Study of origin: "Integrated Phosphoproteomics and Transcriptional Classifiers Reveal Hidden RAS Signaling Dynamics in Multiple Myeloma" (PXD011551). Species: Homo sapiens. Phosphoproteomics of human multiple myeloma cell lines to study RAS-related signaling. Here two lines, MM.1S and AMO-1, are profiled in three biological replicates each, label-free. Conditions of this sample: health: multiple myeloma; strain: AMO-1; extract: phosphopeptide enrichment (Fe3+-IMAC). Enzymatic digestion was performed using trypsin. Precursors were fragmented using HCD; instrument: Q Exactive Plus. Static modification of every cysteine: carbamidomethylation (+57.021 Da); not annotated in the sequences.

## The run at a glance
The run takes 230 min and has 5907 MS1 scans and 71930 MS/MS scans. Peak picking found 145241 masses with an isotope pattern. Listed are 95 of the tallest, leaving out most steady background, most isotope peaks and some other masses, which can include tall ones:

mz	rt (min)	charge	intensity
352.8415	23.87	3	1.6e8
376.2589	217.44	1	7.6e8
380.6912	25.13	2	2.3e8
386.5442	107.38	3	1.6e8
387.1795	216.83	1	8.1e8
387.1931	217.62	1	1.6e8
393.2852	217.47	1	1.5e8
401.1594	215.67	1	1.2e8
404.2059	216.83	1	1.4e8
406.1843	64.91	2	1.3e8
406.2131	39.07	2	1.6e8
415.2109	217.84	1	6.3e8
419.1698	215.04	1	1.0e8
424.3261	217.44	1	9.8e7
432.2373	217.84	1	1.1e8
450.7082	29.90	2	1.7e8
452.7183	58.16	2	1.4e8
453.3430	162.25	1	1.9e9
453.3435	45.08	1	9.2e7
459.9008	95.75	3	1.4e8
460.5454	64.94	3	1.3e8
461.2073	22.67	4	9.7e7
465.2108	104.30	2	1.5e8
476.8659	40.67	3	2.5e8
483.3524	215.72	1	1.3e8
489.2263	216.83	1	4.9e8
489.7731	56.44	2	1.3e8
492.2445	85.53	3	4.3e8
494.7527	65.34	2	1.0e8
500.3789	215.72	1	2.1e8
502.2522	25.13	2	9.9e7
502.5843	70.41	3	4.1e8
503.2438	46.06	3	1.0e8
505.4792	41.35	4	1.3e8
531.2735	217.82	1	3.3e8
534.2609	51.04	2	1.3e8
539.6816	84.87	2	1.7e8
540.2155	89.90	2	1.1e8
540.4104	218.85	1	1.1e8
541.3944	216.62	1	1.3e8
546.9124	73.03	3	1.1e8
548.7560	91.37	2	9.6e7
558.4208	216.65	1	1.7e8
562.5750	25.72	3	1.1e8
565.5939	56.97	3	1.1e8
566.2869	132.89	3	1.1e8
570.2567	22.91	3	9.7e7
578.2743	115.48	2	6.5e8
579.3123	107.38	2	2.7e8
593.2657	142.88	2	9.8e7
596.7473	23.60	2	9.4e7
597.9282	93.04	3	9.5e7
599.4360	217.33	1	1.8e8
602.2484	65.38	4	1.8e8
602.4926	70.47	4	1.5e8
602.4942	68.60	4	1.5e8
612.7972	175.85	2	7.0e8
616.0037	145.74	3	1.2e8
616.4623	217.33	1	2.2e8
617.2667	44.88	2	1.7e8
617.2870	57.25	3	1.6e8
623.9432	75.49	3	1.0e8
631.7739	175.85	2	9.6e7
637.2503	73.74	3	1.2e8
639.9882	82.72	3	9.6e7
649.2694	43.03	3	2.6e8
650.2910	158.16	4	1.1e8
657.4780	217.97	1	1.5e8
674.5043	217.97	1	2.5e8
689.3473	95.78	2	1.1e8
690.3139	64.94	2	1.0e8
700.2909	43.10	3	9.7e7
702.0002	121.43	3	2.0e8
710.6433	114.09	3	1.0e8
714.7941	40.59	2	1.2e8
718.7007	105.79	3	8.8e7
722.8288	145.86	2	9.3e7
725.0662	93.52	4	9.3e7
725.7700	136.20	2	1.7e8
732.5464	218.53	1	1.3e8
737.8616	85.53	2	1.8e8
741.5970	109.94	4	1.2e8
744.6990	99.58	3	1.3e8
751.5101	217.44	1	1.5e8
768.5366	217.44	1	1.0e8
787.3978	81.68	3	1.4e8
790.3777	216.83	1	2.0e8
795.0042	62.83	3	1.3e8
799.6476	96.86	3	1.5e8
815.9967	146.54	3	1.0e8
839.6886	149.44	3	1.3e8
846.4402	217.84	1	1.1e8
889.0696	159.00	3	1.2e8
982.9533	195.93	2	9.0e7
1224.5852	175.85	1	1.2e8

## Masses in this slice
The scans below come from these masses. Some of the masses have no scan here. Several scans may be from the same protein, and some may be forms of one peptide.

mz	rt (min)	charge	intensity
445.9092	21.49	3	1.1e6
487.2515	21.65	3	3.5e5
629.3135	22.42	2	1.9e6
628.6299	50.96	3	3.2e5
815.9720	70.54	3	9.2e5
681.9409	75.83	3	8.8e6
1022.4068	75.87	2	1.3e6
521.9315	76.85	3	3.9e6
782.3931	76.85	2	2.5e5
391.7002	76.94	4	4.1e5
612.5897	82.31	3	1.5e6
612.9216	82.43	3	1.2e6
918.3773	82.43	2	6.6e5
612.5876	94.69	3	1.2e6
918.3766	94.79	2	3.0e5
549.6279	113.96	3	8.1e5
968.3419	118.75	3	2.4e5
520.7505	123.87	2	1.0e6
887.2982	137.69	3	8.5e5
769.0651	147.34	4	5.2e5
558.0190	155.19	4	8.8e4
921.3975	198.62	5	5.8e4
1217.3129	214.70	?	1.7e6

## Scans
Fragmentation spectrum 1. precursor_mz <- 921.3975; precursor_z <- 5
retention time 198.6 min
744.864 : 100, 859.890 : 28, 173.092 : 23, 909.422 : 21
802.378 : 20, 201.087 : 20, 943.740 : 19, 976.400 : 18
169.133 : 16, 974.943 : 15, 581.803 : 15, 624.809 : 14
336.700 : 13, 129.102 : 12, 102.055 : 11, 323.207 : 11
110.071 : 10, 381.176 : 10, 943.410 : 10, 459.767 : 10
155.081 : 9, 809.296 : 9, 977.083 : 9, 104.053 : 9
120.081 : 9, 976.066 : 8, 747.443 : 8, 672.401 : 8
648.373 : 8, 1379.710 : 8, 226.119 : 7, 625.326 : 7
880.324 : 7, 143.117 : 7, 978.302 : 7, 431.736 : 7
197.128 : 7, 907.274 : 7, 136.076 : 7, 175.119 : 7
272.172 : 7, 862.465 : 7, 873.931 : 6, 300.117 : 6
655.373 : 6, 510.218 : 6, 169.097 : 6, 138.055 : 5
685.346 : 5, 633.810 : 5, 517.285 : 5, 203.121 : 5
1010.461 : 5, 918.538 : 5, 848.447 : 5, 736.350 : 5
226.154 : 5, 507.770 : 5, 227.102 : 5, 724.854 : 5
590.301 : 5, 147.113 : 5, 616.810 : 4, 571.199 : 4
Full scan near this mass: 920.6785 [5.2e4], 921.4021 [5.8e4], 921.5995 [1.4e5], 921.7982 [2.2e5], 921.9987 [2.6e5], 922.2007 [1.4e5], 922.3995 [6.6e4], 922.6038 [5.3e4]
Fragment assignments: 175.119 [y1], 272.172 [y2], 336.700 [y5 2+], 918.538 [y7], 459.767 [y7 2+], 517.285 [y8 2+], 581.803 [y9 2+], 744.864 [y12 2+], 802.378 [y13 2+], 859.890 [y14 2+], 909.422 [y15 2+], 974.943 [y16 2+], 1010.461 [y17 2+], 201.087 [b2], 848.447 [b8], 655.373 [y5-NH3], 736.350 [y12-NH3 2+], 616.810 [b12-H3PO4 2+], 724.854 [b14-H3PO4 2+], 173.092 [a2], 169.133 [internal PV-CO], 197.128 [internal PV], 226.154 [internal PK], 227.102 [internal EP], 323.207 [internal PPK], 571.199 [internal PNDED], 648.373 [internal PPKPEV], 102.055 [Imm-E], 104.053 [Imm-M], 120.081 [Imm-F]
Top candidate: AEPPKPEVVDS[+79.9663]TESIPVS[+79.9663]DEDSDAMVDDPNDEDFVPFRPR
Confidence: 25%
Competing matches: AEPPKPEVVDS[+79.9663]TESIPVSDEDS[+79.9663]DAMVDDPNDEDFVPFRPR 20%; AEPPKPEVVDS[+79.9663]TES[+79.9663]IPVSDEDSDAMVDDPNDEDFVPFRPR 10%; AEPPKPEVVDST[+79.9663]ESIPVS[+79.9663]DEDSDAMVDDPNDEDFVPFRPR 10%

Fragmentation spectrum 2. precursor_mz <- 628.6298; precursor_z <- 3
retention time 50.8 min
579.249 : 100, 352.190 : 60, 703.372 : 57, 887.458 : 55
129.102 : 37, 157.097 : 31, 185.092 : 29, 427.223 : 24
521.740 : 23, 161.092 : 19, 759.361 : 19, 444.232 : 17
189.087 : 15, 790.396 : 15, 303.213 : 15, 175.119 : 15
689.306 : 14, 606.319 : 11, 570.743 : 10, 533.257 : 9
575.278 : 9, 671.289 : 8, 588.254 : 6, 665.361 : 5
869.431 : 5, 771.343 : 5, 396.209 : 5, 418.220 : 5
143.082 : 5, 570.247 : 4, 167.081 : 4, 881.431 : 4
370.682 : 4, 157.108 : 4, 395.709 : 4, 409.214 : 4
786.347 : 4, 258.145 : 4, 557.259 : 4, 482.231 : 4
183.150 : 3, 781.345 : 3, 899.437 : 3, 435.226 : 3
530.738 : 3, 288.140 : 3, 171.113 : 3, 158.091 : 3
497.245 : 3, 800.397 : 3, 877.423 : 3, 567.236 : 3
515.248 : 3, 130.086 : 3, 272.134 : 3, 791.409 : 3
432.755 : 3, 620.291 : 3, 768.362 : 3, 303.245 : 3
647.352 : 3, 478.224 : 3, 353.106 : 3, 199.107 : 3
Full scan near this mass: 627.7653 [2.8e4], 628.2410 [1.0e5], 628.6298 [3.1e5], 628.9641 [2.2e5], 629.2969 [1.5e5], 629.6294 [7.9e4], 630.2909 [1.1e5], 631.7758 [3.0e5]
Fragment assignments: 303.213 [y2], 606.319 [y5], 703.372 [y6], 352.190 [y6 2+], 395.709 [y7 2+], 887.458 [y8], 444.232 [y8 2+], 189.087 [b2], 533.257 [b5], 620.291 [b6], 129.102 [y1-H2O], 130.086 [y1-NH3], 435.226 [y8-H2O 2+], 515.248 [b5-H2O], 689.306 [b7-H3PO4], 899.437 [b9-H3PO4], 161.092 [a2], 157.097 [internal PS-CO], 167.081 [internal PS-H2O], 171.113 [internal PT-CO], 185.092 [internal PS], 199.107 [internal PT], 258.145 [internal KE], 272.134 [internal DR]
Top candidate: TSSKESS[+79.9663]PIPSPTSDRK
Confidence: 95%

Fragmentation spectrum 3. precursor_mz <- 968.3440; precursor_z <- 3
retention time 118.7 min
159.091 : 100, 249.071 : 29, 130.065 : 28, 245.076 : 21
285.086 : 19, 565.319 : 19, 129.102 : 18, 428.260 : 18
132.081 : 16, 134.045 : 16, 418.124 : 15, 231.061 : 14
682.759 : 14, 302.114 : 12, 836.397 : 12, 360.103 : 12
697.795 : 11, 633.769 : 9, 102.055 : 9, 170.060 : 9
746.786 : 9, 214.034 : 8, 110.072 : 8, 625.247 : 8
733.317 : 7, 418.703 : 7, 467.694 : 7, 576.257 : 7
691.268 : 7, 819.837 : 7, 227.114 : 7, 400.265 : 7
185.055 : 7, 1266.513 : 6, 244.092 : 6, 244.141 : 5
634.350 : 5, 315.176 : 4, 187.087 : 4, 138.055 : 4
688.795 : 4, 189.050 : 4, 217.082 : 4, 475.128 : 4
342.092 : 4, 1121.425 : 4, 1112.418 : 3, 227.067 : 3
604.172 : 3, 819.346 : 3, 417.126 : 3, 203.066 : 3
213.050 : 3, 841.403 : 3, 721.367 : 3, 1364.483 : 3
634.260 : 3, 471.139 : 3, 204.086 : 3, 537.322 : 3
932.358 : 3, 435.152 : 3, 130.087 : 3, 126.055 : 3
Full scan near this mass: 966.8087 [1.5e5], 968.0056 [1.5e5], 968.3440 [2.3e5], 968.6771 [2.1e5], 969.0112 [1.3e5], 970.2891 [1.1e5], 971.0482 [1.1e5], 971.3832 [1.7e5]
Fragment assignments: 134.045 [y1], 249.071 [y2], 435.152 [y3], 244.141 [b2], 315.176 [b3], 428.260 [b4], 565.319 [b5], 819.346 [b7], 467.694 [b8 2+], 625.247 [b11 2+], 682.759 [b12 2+], 746.786 [b13 2+], 1112.418 [b20 2+], 231.061 [y2-H2O], 227.114 [b2-NH3], 634.350 [b6-H3PO4], 721.367 [b7-H3PO4], 836.397 [b8-H3PO4], 418.703 [b8-H3PO4 2+], 576.257 [b11-H3PO4 2+], 1266.513 [b12-H3PO4], 633.769 [b12-H3PO4 2+], 697.795 [b13-H3PO4 2+], 733.317 [b14-H3PO4 2+], 400.265 [a4], 537.322 [a5], 185.055 [internal SD-H2O], 203.066 [internal SD], 217.082 [internal DE-CO], 227.067 [internal DE-H2O], 244.092 [internal DQ], 245.076 [internal DE], 302.114 [internal WD], 342.092 [internal DED-H2O], 360.103 [internal DED], 417.126 [internal GDED], 475.128 [internal DEDD], 102.055 [Imm-E], 110.072 [Imm-H], 159.091 [Imm-W]
Top candidate: SRAIHS[+79.9663]SDEGEDQAGDEDEDDEWDD isolated at M+1
Confidence: 65%
Competing matches: SRAIHSS[+79.9663]DEGEDQAGDEDEDDEWDD isolated at M+1 30%

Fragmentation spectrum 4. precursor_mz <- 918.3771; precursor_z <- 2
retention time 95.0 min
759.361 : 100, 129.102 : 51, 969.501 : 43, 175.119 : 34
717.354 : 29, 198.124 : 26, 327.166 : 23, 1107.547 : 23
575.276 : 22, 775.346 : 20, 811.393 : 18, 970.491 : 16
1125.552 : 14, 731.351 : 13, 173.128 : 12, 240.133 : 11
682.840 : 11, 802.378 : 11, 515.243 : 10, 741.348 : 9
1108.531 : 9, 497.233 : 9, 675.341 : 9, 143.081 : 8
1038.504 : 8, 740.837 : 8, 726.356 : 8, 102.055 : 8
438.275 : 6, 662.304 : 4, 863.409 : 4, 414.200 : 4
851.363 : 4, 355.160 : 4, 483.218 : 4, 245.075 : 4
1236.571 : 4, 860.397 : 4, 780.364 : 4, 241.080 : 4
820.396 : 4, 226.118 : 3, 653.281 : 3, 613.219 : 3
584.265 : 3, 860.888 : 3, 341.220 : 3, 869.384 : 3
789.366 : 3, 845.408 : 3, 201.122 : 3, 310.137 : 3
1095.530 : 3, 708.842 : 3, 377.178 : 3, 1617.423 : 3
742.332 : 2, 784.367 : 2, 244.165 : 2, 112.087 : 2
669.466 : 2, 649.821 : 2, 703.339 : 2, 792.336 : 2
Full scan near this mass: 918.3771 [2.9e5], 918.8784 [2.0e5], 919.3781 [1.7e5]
Fragment assignments: 175.119 [y1], 377.178 [y3], 575.276 [y5], 662.304 [y6], 759.361 [y7], 969.501 [y9], 740.837 [y13 2+], 613.219 [b5], 741.348 [y7-H2O], 742.332 [y7-NH3], 1125.552 [y11-H3PO4], 775.346 [y14-H3PO4 2+], 515.243 [b5-H3PO4], 869.384 [prec-H3PO4 2+], 102.055 [Imm-E], 112.087 [Imm-R-NH3]
Top candidate: TSS[+79.9663]KESS[+79.9663]PIPSPTSDR
Confidence: 80%
Competing matches: TSS[+79.9663]KES[+79.9663]SPIPSPTSDR 10%

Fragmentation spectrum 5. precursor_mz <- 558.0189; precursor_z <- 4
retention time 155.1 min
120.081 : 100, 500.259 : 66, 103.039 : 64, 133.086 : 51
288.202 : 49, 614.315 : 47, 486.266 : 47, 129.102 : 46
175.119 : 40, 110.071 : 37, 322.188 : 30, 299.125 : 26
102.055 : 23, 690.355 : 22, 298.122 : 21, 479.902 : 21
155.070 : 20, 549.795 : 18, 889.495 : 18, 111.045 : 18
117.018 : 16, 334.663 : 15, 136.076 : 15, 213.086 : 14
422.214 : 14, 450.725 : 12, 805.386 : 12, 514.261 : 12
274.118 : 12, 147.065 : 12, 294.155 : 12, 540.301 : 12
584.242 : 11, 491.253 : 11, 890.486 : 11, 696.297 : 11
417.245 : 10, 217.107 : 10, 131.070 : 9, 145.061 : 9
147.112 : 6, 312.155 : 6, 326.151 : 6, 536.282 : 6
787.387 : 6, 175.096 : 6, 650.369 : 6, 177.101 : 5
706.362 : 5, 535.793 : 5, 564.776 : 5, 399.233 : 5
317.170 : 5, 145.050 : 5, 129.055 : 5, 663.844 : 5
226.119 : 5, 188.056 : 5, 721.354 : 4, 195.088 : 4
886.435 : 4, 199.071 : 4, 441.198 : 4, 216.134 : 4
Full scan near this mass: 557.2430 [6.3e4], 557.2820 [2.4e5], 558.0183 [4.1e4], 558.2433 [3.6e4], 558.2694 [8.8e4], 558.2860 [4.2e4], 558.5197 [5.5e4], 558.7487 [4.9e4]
Fragment assignments: 175.119 [y1], 288.202 [y2], 417.245 [y3], 584.242 [y4], 294.155 [b3], 650.369 [b6], 500.259 [b9 2+], 549.795 [b10 2+], 614.315 [b11 2+], 663.844 [b12 2+], 721.354 [b13 2+], 399.233 [y3-H2O], 486.266 [y4-H3PO4], 317.170 [y5-H3PO4 2+], 690.355 [y6-H3PO4], 805.386 [y7-H3PO4], 491.253 [b9-H2O 2+], 129.102 [a2], 195.088 [internal GH], 213.086 [internal PD], 312.155 [internal PDV], 441.198 [internal PDVE], 102.055 [Imm-E], 110.071 [Imm-H], 120.081 [Imm-F]
Top candidate: VGHSIRHPDVEVDGFS[+79.9663]ELR
Confidence: 99%

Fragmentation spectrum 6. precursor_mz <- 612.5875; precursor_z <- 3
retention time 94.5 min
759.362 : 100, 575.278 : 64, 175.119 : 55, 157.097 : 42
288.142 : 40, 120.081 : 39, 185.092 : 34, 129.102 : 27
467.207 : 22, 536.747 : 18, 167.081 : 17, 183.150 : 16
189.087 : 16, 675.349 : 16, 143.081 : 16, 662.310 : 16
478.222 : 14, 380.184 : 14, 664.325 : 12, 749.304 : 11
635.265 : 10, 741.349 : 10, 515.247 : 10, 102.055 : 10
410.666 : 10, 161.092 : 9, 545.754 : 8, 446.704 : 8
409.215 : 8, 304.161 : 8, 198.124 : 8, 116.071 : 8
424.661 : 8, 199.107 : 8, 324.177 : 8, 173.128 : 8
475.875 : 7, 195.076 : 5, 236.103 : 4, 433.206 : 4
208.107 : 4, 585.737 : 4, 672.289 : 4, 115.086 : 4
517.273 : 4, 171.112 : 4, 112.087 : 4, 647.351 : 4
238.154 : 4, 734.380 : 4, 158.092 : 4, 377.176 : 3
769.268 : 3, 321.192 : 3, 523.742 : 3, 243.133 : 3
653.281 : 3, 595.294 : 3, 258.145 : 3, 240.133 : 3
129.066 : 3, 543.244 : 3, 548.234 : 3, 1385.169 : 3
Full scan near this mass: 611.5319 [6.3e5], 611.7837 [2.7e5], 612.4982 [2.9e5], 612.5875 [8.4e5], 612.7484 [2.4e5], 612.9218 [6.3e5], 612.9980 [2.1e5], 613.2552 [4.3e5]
Fragment assignments: 175.119 [y1], 377.176 [y3], 478.222 [y4], 575.278 [y5], 288.142 [y5 2+], 662.310 [y6], 759.362 [y7], 380.184 [y7 2+], 189.087 [b2], 158.092 [y1-NH3], 741.349 [y7-H2O], 515.247 [b5-H2O], 769.268 [b7-H3PO4], 161.092 [a2], 157.097 [internal PS-CO], 167.081 [internal PS-H2O], 171.112 [internal PT-CO], 185.092 [internal PS], 199.107 [internal PT], 240.133 [internal KE-H2O], 258.145 [internal KE], 102.055 [Imm-E], 112.087 [Imm-R-NH3]
Top candidate: TSSKES[+79.9663]S[+79.9663]PIPSPTSDR
Confidence: 45%
Competing matches: TSS[+79.9663]KESS[+79.9663]PIPSPTSDR 35%; TSS[+79.9663]KES[+79.9663]SPIPSPTSDR 10%

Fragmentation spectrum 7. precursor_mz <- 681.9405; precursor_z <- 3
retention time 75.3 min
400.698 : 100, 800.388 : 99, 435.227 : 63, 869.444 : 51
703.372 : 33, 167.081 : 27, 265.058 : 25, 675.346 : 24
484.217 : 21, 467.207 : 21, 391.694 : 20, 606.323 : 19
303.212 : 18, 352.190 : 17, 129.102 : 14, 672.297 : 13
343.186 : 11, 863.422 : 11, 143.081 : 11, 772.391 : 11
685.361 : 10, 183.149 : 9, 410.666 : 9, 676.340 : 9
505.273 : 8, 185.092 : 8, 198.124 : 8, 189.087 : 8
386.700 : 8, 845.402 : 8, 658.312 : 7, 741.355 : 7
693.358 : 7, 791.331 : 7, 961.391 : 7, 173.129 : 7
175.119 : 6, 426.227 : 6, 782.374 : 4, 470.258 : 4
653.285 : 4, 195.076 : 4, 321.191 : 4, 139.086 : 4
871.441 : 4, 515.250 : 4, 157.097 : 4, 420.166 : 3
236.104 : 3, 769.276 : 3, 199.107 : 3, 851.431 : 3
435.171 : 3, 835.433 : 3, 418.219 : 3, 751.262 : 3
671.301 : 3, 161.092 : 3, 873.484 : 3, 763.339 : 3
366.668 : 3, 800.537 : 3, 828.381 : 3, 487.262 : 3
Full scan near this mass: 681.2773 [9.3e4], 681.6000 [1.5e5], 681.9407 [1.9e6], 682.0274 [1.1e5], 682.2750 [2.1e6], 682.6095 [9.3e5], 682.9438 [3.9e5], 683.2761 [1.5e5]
Fragment assignments: 303.212 [y2], 505.273 [y4], 606.323 [y5], 703.372 [y6], 352.190 [y6 2+], 484.217 [y8 2+], 189.087 [b2], 129.102 [y1-H2O], 487.262 [y4-H2O], 685.361 [y6-H2O], 343.186 [y6-H2O 2+], 772.391 [y7-H3PO4], 386.700 [y7-H3PO4 2+], 869.444 [y8-H3PO4], 435.227 [y8-H3PO4 2+], 515.250 [b5-H2O], 769.276 [b7-H3PO4], 161.092 [a2]
Top candidate: TSSKES[+79.9663]S[+79.9663]PIPS[+79.9663]PTSDRK
Confidence: 35%
Competing matches: TSS[+79.9663]KESS[+79.9663]PIPS[+79.9663]PTSDRK 35%; TSS[+79.9663]KES[+79.9663]SPIPS[+79.9663]PTSDRK 15%

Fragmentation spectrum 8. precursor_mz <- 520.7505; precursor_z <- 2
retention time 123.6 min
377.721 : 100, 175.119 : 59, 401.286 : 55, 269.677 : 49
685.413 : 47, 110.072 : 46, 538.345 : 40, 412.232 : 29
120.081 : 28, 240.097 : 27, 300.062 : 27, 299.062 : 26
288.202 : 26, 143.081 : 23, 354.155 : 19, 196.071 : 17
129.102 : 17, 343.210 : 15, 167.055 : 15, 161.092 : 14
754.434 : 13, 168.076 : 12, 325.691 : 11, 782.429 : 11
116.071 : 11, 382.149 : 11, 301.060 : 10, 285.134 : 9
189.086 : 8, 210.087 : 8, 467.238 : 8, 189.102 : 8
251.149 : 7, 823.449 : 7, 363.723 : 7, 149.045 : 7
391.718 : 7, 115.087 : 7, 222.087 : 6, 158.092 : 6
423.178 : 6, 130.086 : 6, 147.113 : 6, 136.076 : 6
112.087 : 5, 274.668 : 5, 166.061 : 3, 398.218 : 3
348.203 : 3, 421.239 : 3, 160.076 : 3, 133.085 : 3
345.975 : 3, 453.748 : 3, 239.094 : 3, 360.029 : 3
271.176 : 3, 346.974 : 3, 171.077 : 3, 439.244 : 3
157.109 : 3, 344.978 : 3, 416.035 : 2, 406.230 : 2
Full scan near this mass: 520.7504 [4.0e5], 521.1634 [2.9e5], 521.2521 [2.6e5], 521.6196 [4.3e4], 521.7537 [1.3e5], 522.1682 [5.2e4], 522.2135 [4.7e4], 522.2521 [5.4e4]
Fragment assignments: 175.119 [y1], 288.202 [y2], 401.286 [y3], 538.345 [y4], 269.677 [y4 2+], 685.413 [y5], 343.210 [y5 2+], 189.086 [b2], 157.109 [y1-H2O], 158.092 [y1-NH3], 271.176 [y2-NH3], 754.434 [y6-H3PO4], 377.721 [y6-H3PO4 2+], 421.239 [y7-H3PO4 2+], 171.077 [b2-H2O], 161.092 [a2], 251.149 [internal HL], 285.134 [internal FH], 398.218 [internal FHL], 110.072 [Imm-H], 112.087 [Imm-R-NH3], 120.081 [Imm-F]
Top candidate: TSS[+79.9663]FHLLR
Confidence: 99%

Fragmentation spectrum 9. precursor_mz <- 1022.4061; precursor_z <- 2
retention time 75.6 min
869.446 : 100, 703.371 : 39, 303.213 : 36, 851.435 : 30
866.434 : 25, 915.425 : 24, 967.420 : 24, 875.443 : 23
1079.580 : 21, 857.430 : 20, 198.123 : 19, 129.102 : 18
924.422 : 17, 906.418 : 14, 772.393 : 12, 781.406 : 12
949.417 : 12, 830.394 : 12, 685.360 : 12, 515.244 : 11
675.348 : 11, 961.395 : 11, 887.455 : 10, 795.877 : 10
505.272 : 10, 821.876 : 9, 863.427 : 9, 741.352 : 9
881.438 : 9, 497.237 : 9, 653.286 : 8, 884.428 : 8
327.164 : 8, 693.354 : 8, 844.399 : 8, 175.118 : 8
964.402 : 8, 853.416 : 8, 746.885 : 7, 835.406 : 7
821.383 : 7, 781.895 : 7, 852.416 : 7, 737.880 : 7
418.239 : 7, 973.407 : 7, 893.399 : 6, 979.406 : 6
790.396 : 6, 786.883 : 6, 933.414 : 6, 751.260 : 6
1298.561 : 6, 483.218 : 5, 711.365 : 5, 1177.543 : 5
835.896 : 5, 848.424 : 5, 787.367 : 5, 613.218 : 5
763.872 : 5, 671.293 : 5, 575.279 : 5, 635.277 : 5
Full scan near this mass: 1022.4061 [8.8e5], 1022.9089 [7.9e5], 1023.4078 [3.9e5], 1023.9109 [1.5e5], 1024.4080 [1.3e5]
Fragment assignments: 303.213 [y2], 418.239 [y3], 505.272 [y4], 703.371 [y6], 967.420 [y8], 1177.543 [y10], 613.218 [b5], 129.102 [y1-H2O], 685.360 [y6-H2O], 772.393 [y7-H3PO4], 869.446 [y8-H3PO4], 949.417 [y8-H2O], 1079.580 [y10-H3PO4], 795.877 [y14-H3PO4 2+], 515.244 [b5-H3PO4], 979.406 [b9-H3PO4], 973.407 [prec-H3PO4 2+]
Top candidate: TSS[+79.9663]KESS[+79.9663]PIPS[+79.9663]PTSDRK
Confidence: 25%
Competing matches: T[+79.9663]SSKESS[+79.9663]PIPS[+79.9663]PTSDRK 20%; TS[+79.9663]SKESS[+79.9663]PIPS[+79.9663]PTSDRK 15%; TSS[+79.9663]KES[+79.9663]SPIPS[+79.9663]PTSDRK 15%

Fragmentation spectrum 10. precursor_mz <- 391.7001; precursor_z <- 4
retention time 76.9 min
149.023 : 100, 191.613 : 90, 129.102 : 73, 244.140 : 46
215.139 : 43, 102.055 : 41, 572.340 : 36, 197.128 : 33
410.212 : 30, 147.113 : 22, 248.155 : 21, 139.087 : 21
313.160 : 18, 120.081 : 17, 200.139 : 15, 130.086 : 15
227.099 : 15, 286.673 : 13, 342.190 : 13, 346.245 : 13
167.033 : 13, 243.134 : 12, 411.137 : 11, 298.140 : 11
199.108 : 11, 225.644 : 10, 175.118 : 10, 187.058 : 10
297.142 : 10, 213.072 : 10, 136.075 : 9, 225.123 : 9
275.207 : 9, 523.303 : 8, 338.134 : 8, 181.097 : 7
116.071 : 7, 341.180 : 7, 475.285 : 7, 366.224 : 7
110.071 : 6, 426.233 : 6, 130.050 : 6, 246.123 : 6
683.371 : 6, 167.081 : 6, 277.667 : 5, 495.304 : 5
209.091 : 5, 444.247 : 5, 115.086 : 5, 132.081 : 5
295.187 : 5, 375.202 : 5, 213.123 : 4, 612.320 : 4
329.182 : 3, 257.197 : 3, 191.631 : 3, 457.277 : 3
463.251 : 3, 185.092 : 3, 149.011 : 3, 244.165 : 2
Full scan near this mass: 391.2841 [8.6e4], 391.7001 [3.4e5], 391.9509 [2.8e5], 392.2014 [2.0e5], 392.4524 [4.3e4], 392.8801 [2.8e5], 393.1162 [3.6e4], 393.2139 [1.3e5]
Fragment assignments: 147.113 [y1], 275.207 [y2], 346.245 [y3], 475.285 [y4], 572.340 [y5], 286.673 [y5 2+], 244.140 [b2], 411.137 [b3], 129.102 [y1-H2O], 130.086 [y1-NH3], 257.197 [y2-H2O], 457.277 [y4-H2O], 277.667 [y5-H2O 2+], 683.371 [y6-H2O], 342.190 [y6-H2O 2+], 463.251 [y8-H2O 2+], 313.160 [b3-H3PO4], 410.212 [b4-H3PO4], 523.303 [b5-H3PO4], 298.140 [internal PEA], 329.182 [internal EAK], 426.233 [internal PEAK], 102.055 [Imm-E]
Top candidate: SRS[+79.9663]PLELEPEAKK
Confidence: 98%

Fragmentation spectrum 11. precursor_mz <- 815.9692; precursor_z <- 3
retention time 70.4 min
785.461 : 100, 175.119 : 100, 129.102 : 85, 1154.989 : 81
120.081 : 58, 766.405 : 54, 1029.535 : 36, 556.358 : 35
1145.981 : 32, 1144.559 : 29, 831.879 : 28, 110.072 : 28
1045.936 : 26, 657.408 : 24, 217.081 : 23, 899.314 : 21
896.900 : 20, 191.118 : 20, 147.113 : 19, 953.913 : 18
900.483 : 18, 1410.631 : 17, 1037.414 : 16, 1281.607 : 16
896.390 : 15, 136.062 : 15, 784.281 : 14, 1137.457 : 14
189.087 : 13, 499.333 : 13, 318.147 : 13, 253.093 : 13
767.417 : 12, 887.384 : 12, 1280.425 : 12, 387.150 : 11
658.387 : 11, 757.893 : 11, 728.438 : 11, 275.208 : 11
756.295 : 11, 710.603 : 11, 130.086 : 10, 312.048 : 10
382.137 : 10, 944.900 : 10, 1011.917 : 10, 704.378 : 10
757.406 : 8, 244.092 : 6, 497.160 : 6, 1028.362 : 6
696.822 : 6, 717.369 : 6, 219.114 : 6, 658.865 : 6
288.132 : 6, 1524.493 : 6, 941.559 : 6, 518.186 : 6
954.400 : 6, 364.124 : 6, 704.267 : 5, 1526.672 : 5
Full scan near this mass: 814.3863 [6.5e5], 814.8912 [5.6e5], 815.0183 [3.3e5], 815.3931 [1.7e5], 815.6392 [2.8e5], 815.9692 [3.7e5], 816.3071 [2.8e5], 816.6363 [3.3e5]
Fragment assignments: none made
Top candidate: no reliable match

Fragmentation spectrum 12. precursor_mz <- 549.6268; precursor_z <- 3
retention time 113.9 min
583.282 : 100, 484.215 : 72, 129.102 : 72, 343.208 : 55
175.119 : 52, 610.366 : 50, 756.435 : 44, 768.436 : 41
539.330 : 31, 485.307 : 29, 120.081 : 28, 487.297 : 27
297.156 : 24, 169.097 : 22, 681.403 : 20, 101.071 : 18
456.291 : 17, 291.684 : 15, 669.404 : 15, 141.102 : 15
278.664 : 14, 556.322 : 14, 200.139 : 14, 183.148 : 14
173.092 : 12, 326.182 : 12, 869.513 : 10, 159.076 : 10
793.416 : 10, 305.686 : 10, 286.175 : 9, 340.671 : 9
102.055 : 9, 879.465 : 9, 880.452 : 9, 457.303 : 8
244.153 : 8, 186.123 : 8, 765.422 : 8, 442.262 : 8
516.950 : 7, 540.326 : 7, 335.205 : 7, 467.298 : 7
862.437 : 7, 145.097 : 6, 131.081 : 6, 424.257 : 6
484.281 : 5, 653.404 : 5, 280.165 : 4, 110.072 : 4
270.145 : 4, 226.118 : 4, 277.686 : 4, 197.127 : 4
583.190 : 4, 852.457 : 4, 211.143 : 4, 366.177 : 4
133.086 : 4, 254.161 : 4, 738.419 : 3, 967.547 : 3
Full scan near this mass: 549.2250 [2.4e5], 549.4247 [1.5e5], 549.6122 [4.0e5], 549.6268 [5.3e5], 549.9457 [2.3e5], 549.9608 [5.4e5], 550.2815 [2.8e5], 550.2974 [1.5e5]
Fragment assignments: 175.119 [y1], 343.208 [y3], 456.291 [y4], 200.139 [b2], 485.307 [b5], 291.684 [b6 2+], 653.404 [b7], 326.182 [y3-NH3], 539.330 [y5-H3PO4], 610.366 [y6-H3PO4], 305.686 [y6-H3PO4 2+], 681.403 [y7-H3PO4], 768.436 [y8-H3PO4], 467.298 [b5-H2O], 286.175 [internal TAL], 297.156 [internal PAQ], 101.071 [Imm-Q]
Top candidate: AKTALPAQSAAT[+79.9663]LPAR
Confidence: 99%

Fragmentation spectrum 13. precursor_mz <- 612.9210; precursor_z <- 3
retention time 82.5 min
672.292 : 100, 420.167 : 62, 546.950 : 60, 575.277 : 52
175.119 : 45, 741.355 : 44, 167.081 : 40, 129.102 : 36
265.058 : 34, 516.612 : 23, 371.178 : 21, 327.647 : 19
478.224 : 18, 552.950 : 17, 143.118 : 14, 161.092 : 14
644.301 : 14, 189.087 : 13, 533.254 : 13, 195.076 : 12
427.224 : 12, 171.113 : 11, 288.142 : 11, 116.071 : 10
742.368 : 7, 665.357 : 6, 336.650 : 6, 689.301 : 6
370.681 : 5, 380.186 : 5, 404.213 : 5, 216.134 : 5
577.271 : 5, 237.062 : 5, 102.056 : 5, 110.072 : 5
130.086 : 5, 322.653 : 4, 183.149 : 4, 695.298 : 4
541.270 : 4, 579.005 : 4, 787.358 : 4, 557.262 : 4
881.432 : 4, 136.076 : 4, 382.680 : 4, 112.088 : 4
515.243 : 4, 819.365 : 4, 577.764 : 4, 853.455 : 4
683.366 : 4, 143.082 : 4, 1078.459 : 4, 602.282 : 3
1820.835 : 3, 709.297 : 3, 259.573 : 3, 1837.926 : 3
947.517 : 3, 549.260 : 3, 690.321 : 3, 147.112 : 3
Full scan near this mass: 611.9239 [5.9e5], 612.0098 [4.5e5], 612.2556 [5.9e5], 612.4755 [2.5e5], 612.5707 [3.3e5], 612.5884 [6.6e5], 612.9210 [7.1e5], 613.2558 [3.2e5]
Fragment assignments: 175.119 [y1], 478.224 [y4], 575.277 [y5], 288.142 [y5 2+], 420.167 [y7 2+], 189.087 [b2], 404.213 [b4], 533.254 [b5], 557.262 [y5-H2O], 644.301 [y6-H3PO4], 322.653 [y6-H3PO4 2+], 741.355 [y7-H3PO4], 371.178 [y7-H3PO4 2+], 515.243 [b5-H2O], 602.282 [b6-H2O], 689.301 [b7-H3PO4], 161.092 [a2], 102.056 [Imm-E], 112.088 [Imm-R-NH3]
Top candidate: TSSKESS[+79.9663]PIPS[+79.9663]PTSDR isolated at M+1
Confidence: 80%
Competing matches: TSSKES[+79.9663]SPIPS[+79.9663]PTSDR isolated at M+1 20%

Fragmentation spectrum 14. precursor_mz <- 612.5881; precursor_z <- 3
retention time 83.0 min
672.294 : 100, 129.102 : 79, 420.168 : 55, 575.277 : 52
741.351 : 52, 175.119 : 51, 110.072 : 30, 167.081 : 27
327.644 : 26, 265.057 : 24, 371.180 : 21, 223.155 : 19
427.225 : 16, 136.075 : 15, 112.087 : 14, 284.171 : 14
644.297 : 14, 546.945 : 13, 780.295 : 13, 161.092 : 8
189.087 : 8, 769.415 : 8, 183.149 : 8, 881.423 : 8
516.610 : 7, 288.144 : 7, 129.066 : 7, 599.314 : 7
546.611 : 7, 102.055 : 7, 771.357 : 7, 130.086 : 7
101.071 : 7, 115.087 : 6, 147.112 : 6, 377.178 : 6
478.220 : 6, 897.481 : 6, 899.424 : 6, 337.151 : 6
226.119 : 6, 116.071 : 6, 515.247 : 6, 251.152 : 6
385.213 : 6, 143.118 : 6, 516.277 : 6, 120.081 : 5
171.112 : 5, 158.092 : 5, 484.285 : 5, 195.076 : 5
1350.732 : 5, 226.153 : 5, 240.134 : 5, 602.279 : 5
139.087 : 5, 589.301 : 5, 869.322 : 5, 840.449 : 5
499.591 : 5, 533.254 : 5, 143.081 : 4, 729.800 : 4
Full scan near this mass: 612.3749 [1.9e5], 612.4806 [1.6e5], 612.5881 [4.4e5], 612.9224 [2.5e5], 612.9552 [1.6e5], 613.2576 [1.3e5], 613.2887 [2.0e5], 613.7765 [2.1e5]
Relative to scan 2, this peptide measures about 48.13 Da lighter. Shared peaks include scan 2's b2 and b5. Moved by the same mass, divided by the ion's charge: scan 2's y8 2+ to 420.168 (y7 2+ here).
Fragment assignments: 175.119 [y1], 377.178 [y3], 478.220 [y4], 575.277 [y5], 288.144 [y5 2+], 420.168 [y7 2+], 189.087 [b2], 533.254 [b5], 158.092 [y1-NH3], 644.297 [y6-H3PO4], 741.351 [y7-H3PO4], 371.180 [y7-H3PO4 2+], 515.247 [b5-H2O], 602.279 [b6-H2O], 161.092 [a2], 102.055 [Imm-E], 112.087 [Imm-R-NH3]
Top candidate: TSSKESS[+79.9663]PIPS[+79.9663]PTSDR
Confidence: 80%
Competing matches: TSSKES[+79.9663]SPIPS[+79.9663]PTSDR 15%

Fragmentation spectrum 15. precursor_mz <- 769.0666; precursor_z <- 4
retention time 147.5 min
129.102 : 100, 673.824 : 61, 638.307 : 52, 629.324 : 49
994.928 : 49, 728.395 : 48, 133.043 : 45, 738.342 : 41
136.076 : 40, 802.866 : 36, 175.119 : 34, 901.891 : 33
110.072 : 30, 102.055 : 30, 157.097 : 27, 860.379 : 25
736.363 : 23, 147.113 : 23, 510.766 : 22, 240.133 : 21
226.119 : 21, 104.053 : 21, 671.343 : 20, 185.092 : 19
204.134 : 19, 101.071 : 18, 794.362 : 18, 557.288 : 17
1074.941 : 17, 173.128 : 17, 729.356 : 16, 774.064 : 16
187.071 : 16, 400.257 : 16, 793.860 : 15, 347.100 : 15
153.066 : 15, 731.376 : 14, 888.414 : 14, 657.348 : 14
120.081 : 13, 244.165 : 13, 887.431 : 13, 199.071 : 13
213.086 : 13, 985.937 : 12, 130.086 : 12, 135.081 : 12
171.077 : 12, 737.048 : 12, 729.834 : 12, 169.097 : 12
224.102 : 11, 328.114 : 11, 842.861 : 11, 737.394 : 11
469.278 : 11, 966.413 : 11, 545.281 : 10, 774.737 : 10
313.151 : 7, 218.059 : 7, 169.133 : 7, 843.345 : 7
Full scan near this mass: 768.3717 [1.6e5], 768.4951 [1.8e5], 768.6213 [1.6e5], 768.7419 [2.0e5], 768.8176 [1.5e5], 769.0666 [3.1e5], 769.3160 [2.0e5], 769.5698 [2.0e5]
Fragment assignments: 175.119 [y1], 510.766 [y9 2+], 629.324 [b6], 728.395 [b7], 888.414 [b8], 545.281 [y10-H3PO4 2+], 638.307 [y12-H3PO4 2+], 673.824 [y13-H3PO4 2+], 738.342 [y14-H3PO4 2+], 802.866 [y15-H3PO4 2+], 842.861 [y15-H2O 2+], 843.345 [y15-NH3 2+], 860.379 [y16-H3PO4 2+], 240.133 [b2-NH3], 120.081 [b2-H2O 2+], 185.092 [b3-NH3 2+], 347.100 [internal CGE], 101.071 [Imm-Q], 102.055 [Imm-E], 133.043 [Imm-C(cam)]
Top candidate: KQETAAVCGET[+79.9663]DEEAGES[+79.9663]GGEGIFRER isolated at M+1
Confidence: 90%

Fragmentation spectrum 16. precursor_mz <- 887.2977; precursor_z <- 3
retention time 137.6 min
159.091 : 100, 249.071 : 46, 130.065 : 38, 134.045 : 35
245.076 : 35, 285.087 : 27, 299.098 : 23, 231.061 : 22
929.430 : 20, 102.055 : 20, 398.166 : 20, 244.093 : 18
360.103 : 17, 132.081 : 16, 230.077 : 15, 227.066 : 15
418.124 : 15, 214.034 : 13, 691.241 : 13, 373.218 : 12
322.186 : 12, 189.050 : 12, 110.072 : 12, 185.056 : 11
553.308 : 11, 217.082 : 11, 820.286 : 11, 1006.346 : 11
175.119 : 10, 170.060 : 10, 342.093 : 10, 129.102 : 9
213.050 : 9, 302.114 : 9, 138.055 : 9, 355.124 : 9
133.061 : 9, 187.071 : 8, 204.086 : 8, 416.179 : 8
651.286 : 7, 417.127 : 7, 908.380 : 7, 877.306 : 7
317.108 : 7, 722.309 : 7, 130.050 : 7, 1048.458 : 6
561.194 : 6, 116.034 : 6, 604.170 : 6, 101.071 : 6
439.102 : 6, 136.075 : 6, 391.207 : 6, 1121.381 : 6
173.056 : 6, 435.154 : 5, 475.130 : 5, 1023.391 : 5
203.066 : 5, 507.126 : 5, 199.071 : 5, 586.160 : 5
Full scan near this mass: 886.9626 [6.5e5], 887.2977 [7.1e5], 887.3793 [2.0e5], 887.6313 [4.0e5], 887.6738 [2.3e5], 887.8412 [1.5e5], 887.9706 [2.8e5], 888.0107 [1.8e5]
Fragment assignments: 134.045 [y1], 249.071 [y2], 435.154 [y3], 322.186 [b3], 691.241 [b6], 820.286 [b7], 877.306 [b8], 1006.346 [b9], 1121.381 [b10], 561.194 [b10 2+], 116.034 [y1-H2O], 231.061 [y2-H2O], 391.207 [b4-H3PO4], 722.309 [b7-H3PO4], 908.380 [b9-H3PO4], 1023.391 [b10-H3PO4], 244.093 [internal AGD], 342.093 [internal DED-H2O], 360.103 [internal DED], 417.127 [internal GDED], 475.130 [internal DEDD], 507.126 [internal HS[+79.9663]SD], 101.071 [Imm-Q], 102.055 [Imm-E], 110.072 [Imm-H], 159.091 [Imm-W]
Top candidate: AIHS[+79.9663]SDEGEDQAGDEDEDDEWDD isolated at M+1
Confidence: 70%
Competing matches: AIHSS[+79.9663]DEGEDQAGDEDEDDEWDD isolated at M+1 20%

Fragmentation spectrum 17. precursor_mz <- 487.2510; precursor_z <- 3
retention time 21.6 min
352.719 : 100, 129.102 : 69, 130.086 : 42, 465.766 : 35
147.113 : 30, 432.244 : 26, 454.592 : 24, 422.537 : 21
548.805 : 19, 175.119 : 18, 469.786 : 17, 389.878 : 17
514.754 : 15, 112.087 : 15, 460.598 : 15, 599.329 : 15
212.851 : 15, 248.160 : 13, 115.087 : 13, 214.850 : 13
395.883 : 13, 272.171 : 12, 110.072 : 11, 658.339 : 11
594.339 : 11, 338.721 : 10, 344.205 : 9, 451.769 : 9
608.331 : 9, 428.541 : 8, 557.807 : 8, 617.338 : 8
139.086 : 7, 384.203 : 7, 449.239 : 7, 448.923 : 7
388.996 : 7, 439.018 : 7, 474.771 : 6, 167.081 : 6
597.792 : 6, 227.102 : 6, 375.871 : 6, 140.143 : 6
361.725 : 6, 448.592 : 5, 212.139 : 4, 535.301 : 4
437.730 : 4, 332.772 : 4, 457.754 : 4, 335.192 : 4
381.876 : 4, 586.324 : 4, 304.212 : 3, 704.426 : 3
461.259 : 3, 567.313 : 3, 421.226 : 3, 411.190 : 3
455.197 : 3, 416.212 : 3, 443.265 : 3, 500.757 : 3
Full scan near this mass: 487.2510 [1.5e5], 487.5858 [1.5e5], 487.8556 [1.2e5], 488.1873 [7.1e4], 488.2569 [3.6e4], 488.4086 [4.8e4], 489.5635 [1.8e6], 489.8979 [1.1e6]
Fragment assignments: 147.113 [y1], 248.160 [y2], 335.192 [y3], 432.244 [y4], 658.339 [y6], 514.754 [b8 2+], 129.102 [y1-H2O], 130.086 [y1-NH3], 617.338 [y11-H3PO4 2+], 704.426 [b6-H3PO4], 352.719 [b6-H3PO4 2+], 465.766 [b8-H3PO4 2+], 557.807 [b10-H3PO4 2+], 597.792 [b10-H2O 2+], 608.331 [b11-H3PO4 2+], 454.592 [prec-H3PO4 3+], 227.102 [internal PE], 112.087 [Imm-R-NH3]
Top candidate: KRRPPS[+79.9663]PEPSTK
Confidence: 99%

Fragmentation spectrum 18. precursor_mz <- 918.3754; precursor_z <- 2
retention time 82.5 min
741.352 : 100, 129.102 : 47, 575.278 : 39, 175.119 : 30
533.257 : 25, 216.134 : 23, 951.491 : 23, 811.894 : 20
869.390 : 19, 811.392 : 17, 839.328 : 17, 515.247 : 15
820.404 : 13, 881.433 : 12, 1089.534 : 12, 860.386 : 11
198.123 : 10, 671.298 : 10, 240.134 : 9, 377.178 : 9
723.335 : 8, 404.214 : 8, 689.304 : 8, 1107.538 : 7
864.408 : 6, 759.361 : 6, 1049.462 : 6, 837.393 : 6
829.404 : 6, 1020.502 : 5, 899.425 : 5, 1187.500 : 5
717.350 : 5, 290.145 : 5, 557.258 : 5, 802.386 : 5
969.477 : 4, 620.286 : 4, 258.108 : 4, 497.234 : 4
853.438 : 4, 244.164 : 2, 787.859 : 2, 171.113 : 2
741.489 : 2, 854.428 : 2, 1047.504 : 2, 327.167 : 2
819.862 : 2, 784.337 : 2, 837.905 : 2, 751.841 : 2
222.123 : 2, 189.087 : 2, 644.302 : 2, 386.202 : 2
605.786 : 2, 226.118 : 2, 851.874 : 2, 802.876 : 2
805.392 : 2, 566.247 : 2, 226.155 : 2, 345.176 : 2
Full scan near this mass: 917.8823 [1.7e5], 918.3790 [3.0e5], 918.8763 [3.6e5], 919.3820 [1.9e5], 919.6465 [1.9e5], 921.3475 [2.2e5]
Against scan 2, the neutral mass is about 48.13 Da lighter. Recurring here: scan 2's b2, b5 and b6. Moved by the same mass: that scan's y8 to 839.328 (y7 here).
Fragment assignments: 175.119 [y1], 290.145 [y2], 377.178 [y3], 575.278 [y5], 839.328 [y7], 1049.462 [y9], 189.087 [b2], 404.214 [b4], 533.257 [b5], 620.286 [b6], 644.302 [y6-H3PO4], 741.352 [y7-H3PO4], 951.491 [y9-H3PO4], 258.108 [b3-H2O], 386.202 [b4-H2O], 515.247 [b5-H2O], 689.304 [b7-H3PO4], 869.390 [prec-H3PO4 2+], 198.123 [internal SK-H2O], 216.134 [internal SK], 327.167 [internal SKE-H2O], 345.176 [internal SKE]
Top candidate: TSSKESS[+79.9663]PIPS[+79.9663]PTSDR
Confidence: 95%

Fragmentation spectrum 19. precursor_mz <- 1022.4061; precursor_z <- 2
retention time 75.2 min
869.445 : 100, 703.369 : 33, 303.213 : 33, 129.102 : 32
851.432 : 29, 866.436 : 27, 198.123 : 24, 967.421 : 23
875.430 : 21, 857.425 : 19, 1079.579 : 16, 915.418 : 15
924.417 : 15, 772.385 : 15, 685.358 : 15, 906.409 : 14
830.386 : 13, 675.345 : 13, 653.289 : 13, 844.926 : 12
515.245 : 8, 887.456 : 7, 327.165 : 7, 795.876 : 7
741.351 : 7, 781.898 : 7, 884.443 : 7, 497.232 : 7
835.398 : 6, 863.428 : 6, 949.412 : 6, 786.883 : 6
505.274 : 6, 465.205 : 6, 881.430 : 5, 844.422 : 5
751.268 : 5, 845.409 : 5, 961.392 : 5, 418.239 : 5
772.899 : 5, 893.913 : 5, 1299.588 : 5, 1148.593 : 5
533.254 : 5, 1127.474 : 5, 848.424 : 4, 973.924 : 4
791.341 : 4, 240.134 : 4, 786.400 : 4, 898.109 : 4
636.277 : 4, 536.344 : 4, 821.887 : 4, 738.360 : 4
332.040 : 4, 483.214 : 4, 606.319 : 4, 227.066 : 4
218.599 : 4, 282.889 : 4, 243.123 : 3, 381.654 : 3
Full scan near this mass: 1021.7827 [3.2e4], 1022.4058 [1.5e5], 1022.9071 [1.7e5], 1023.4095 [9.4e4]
Fragment assignments: 303.213 [y2], 418.239 [y3], 505.274 [y4], 606.319 [y5], 703.369 [y6], 967.421 [y8], 129.102 [y1-H2O], 685.358 [y6-H2O], 772.385 [y7-H3PO4], 869.445 [y8-H3PO4], 949.412 [y8-H2O], 1079.579 [y10-H3PO4], 795.876 [y14-H3PO4 2+], 515.245 [b5-H3PO4]
Top candidate: TSS[+79.9663]KESS[+79.9663]PIPS[+79.9663]PTSDRK
Confidence: 20%
Competing matches: TS[+79.9663]SKESS[+79.9663]PIPS[+79.9663]PTSDRK 15%; TSSKES[+79.9663]S[+79.9663]PIPS[+79.9663]PTSDRK 15%; T[+79.9663]SSKESS[+79.9663]PIPS[+79.9663]PTSDRK 15%

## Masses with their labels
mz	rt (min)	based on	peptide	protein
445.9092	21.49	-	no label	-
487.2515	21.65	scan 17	KRRPPS[+79.9663]PEPSTK	SPTBN1
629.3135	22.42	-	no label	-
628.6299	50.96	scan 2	TSSKESS[+79.9663]PIPSPTSDRK	SPTBN1
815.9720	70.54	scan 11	no label	-
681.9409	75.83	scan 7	TSSKES[+79.9663]S[+79.9663]PIPS[+79.9663]PTSDRK (site uncertain)	SPTBN1
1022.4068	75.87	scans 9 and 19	TSS[+79.9663]KESS[+79.9663]PIPS[+79.9663]PTSDRK (only a guess)	SPTBN1, if the peptide is right
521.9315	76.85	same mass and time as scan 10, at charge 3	SRS[+79.9663]PLELEPEAKK	DDB2
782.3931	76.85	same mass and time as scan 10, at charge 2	SRS[+79.9663]PLELEPEAKK	DDB2
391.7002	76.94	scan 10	SRS[+79.9663]PLELEPEAKK	DDB2
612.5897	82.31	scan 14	TSSKESS[+79.9663]PIPS[+79.9663]PTSDR (site uncertain)	SPTBN1
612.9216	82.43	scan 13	TSSKESS[+79.9663]PIPS[+79.9663]PTSDR isolated at M+1 (site uncertain)	SPTBN1
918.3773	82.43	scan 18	TSSKESS[+79.9663]PIPS[+79.9663]PTSDR	SPTBN1
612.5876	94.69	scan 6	TSSKES[+79.9663]S[+79.9663]PIPSPTSDR (site uncertain)	SPTBN1
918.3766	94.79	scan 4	TSS[+79.9663]KESS[+79.9663]PIPSPTSDR (site uncertain)	SPTBN1
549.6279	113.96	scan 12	AKTALPAQSAAT[+79.9663]LPAR	SPTBN1
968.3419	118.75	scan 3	SRAIHS[+79.9663]SDEGEDQAGDEDEDDEWDD isolated at M+1 (site uncertain)	WAS
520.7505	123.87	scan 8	TSS[+79.9663]FHLLR	PRR12
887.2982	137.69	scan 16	AIHS[+79.9663]SDEGEDQAGDEDEDDEWDD isolated at M+1 (site uncertain)	WAS
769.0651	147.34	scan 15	KQETAAVCGET[+79.9663]DEEAGES[+79.9663]GGEGIFRER isolated at M+1	PRR12
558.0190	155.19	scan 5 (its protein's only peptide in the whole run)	VGHSIRHPDVEVDGFS[+79.9663]ELR	PARP1 (rests on one peptide)
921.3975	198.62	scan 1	AEPPKPEVVDS[+79.9663]TESIPVS[+79.9663]DEDSDAMVDDPNDEDFVPFRPR (only a guess)	ZMYM3, if the peptide is right
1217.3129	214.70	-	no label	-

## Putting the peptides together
- Scans 2, 4, 6, 7, 12, 13, 14, 17 and 18: 4 peptides of Spectrin beta chain, non-erythrocytic 1 (SPTBN1, Q01082). These scans cover residues 2097-2108 and 2159-2191 of its 2364 residues. Scans 9 and 19 may belong here too.
- Scans 3 and 16: 2 peptides of Actin nucleation-promoting factor WAS (WAS, P42768). These scans cover residues 478-502 of its 502 residues.
- Scans 8 and 15: 2 peptides of Proline-rich protein 12 (PRR12, Q9ULL5). These scans cover residues 1075-1082 and 1551-1577 of its 2036 residues.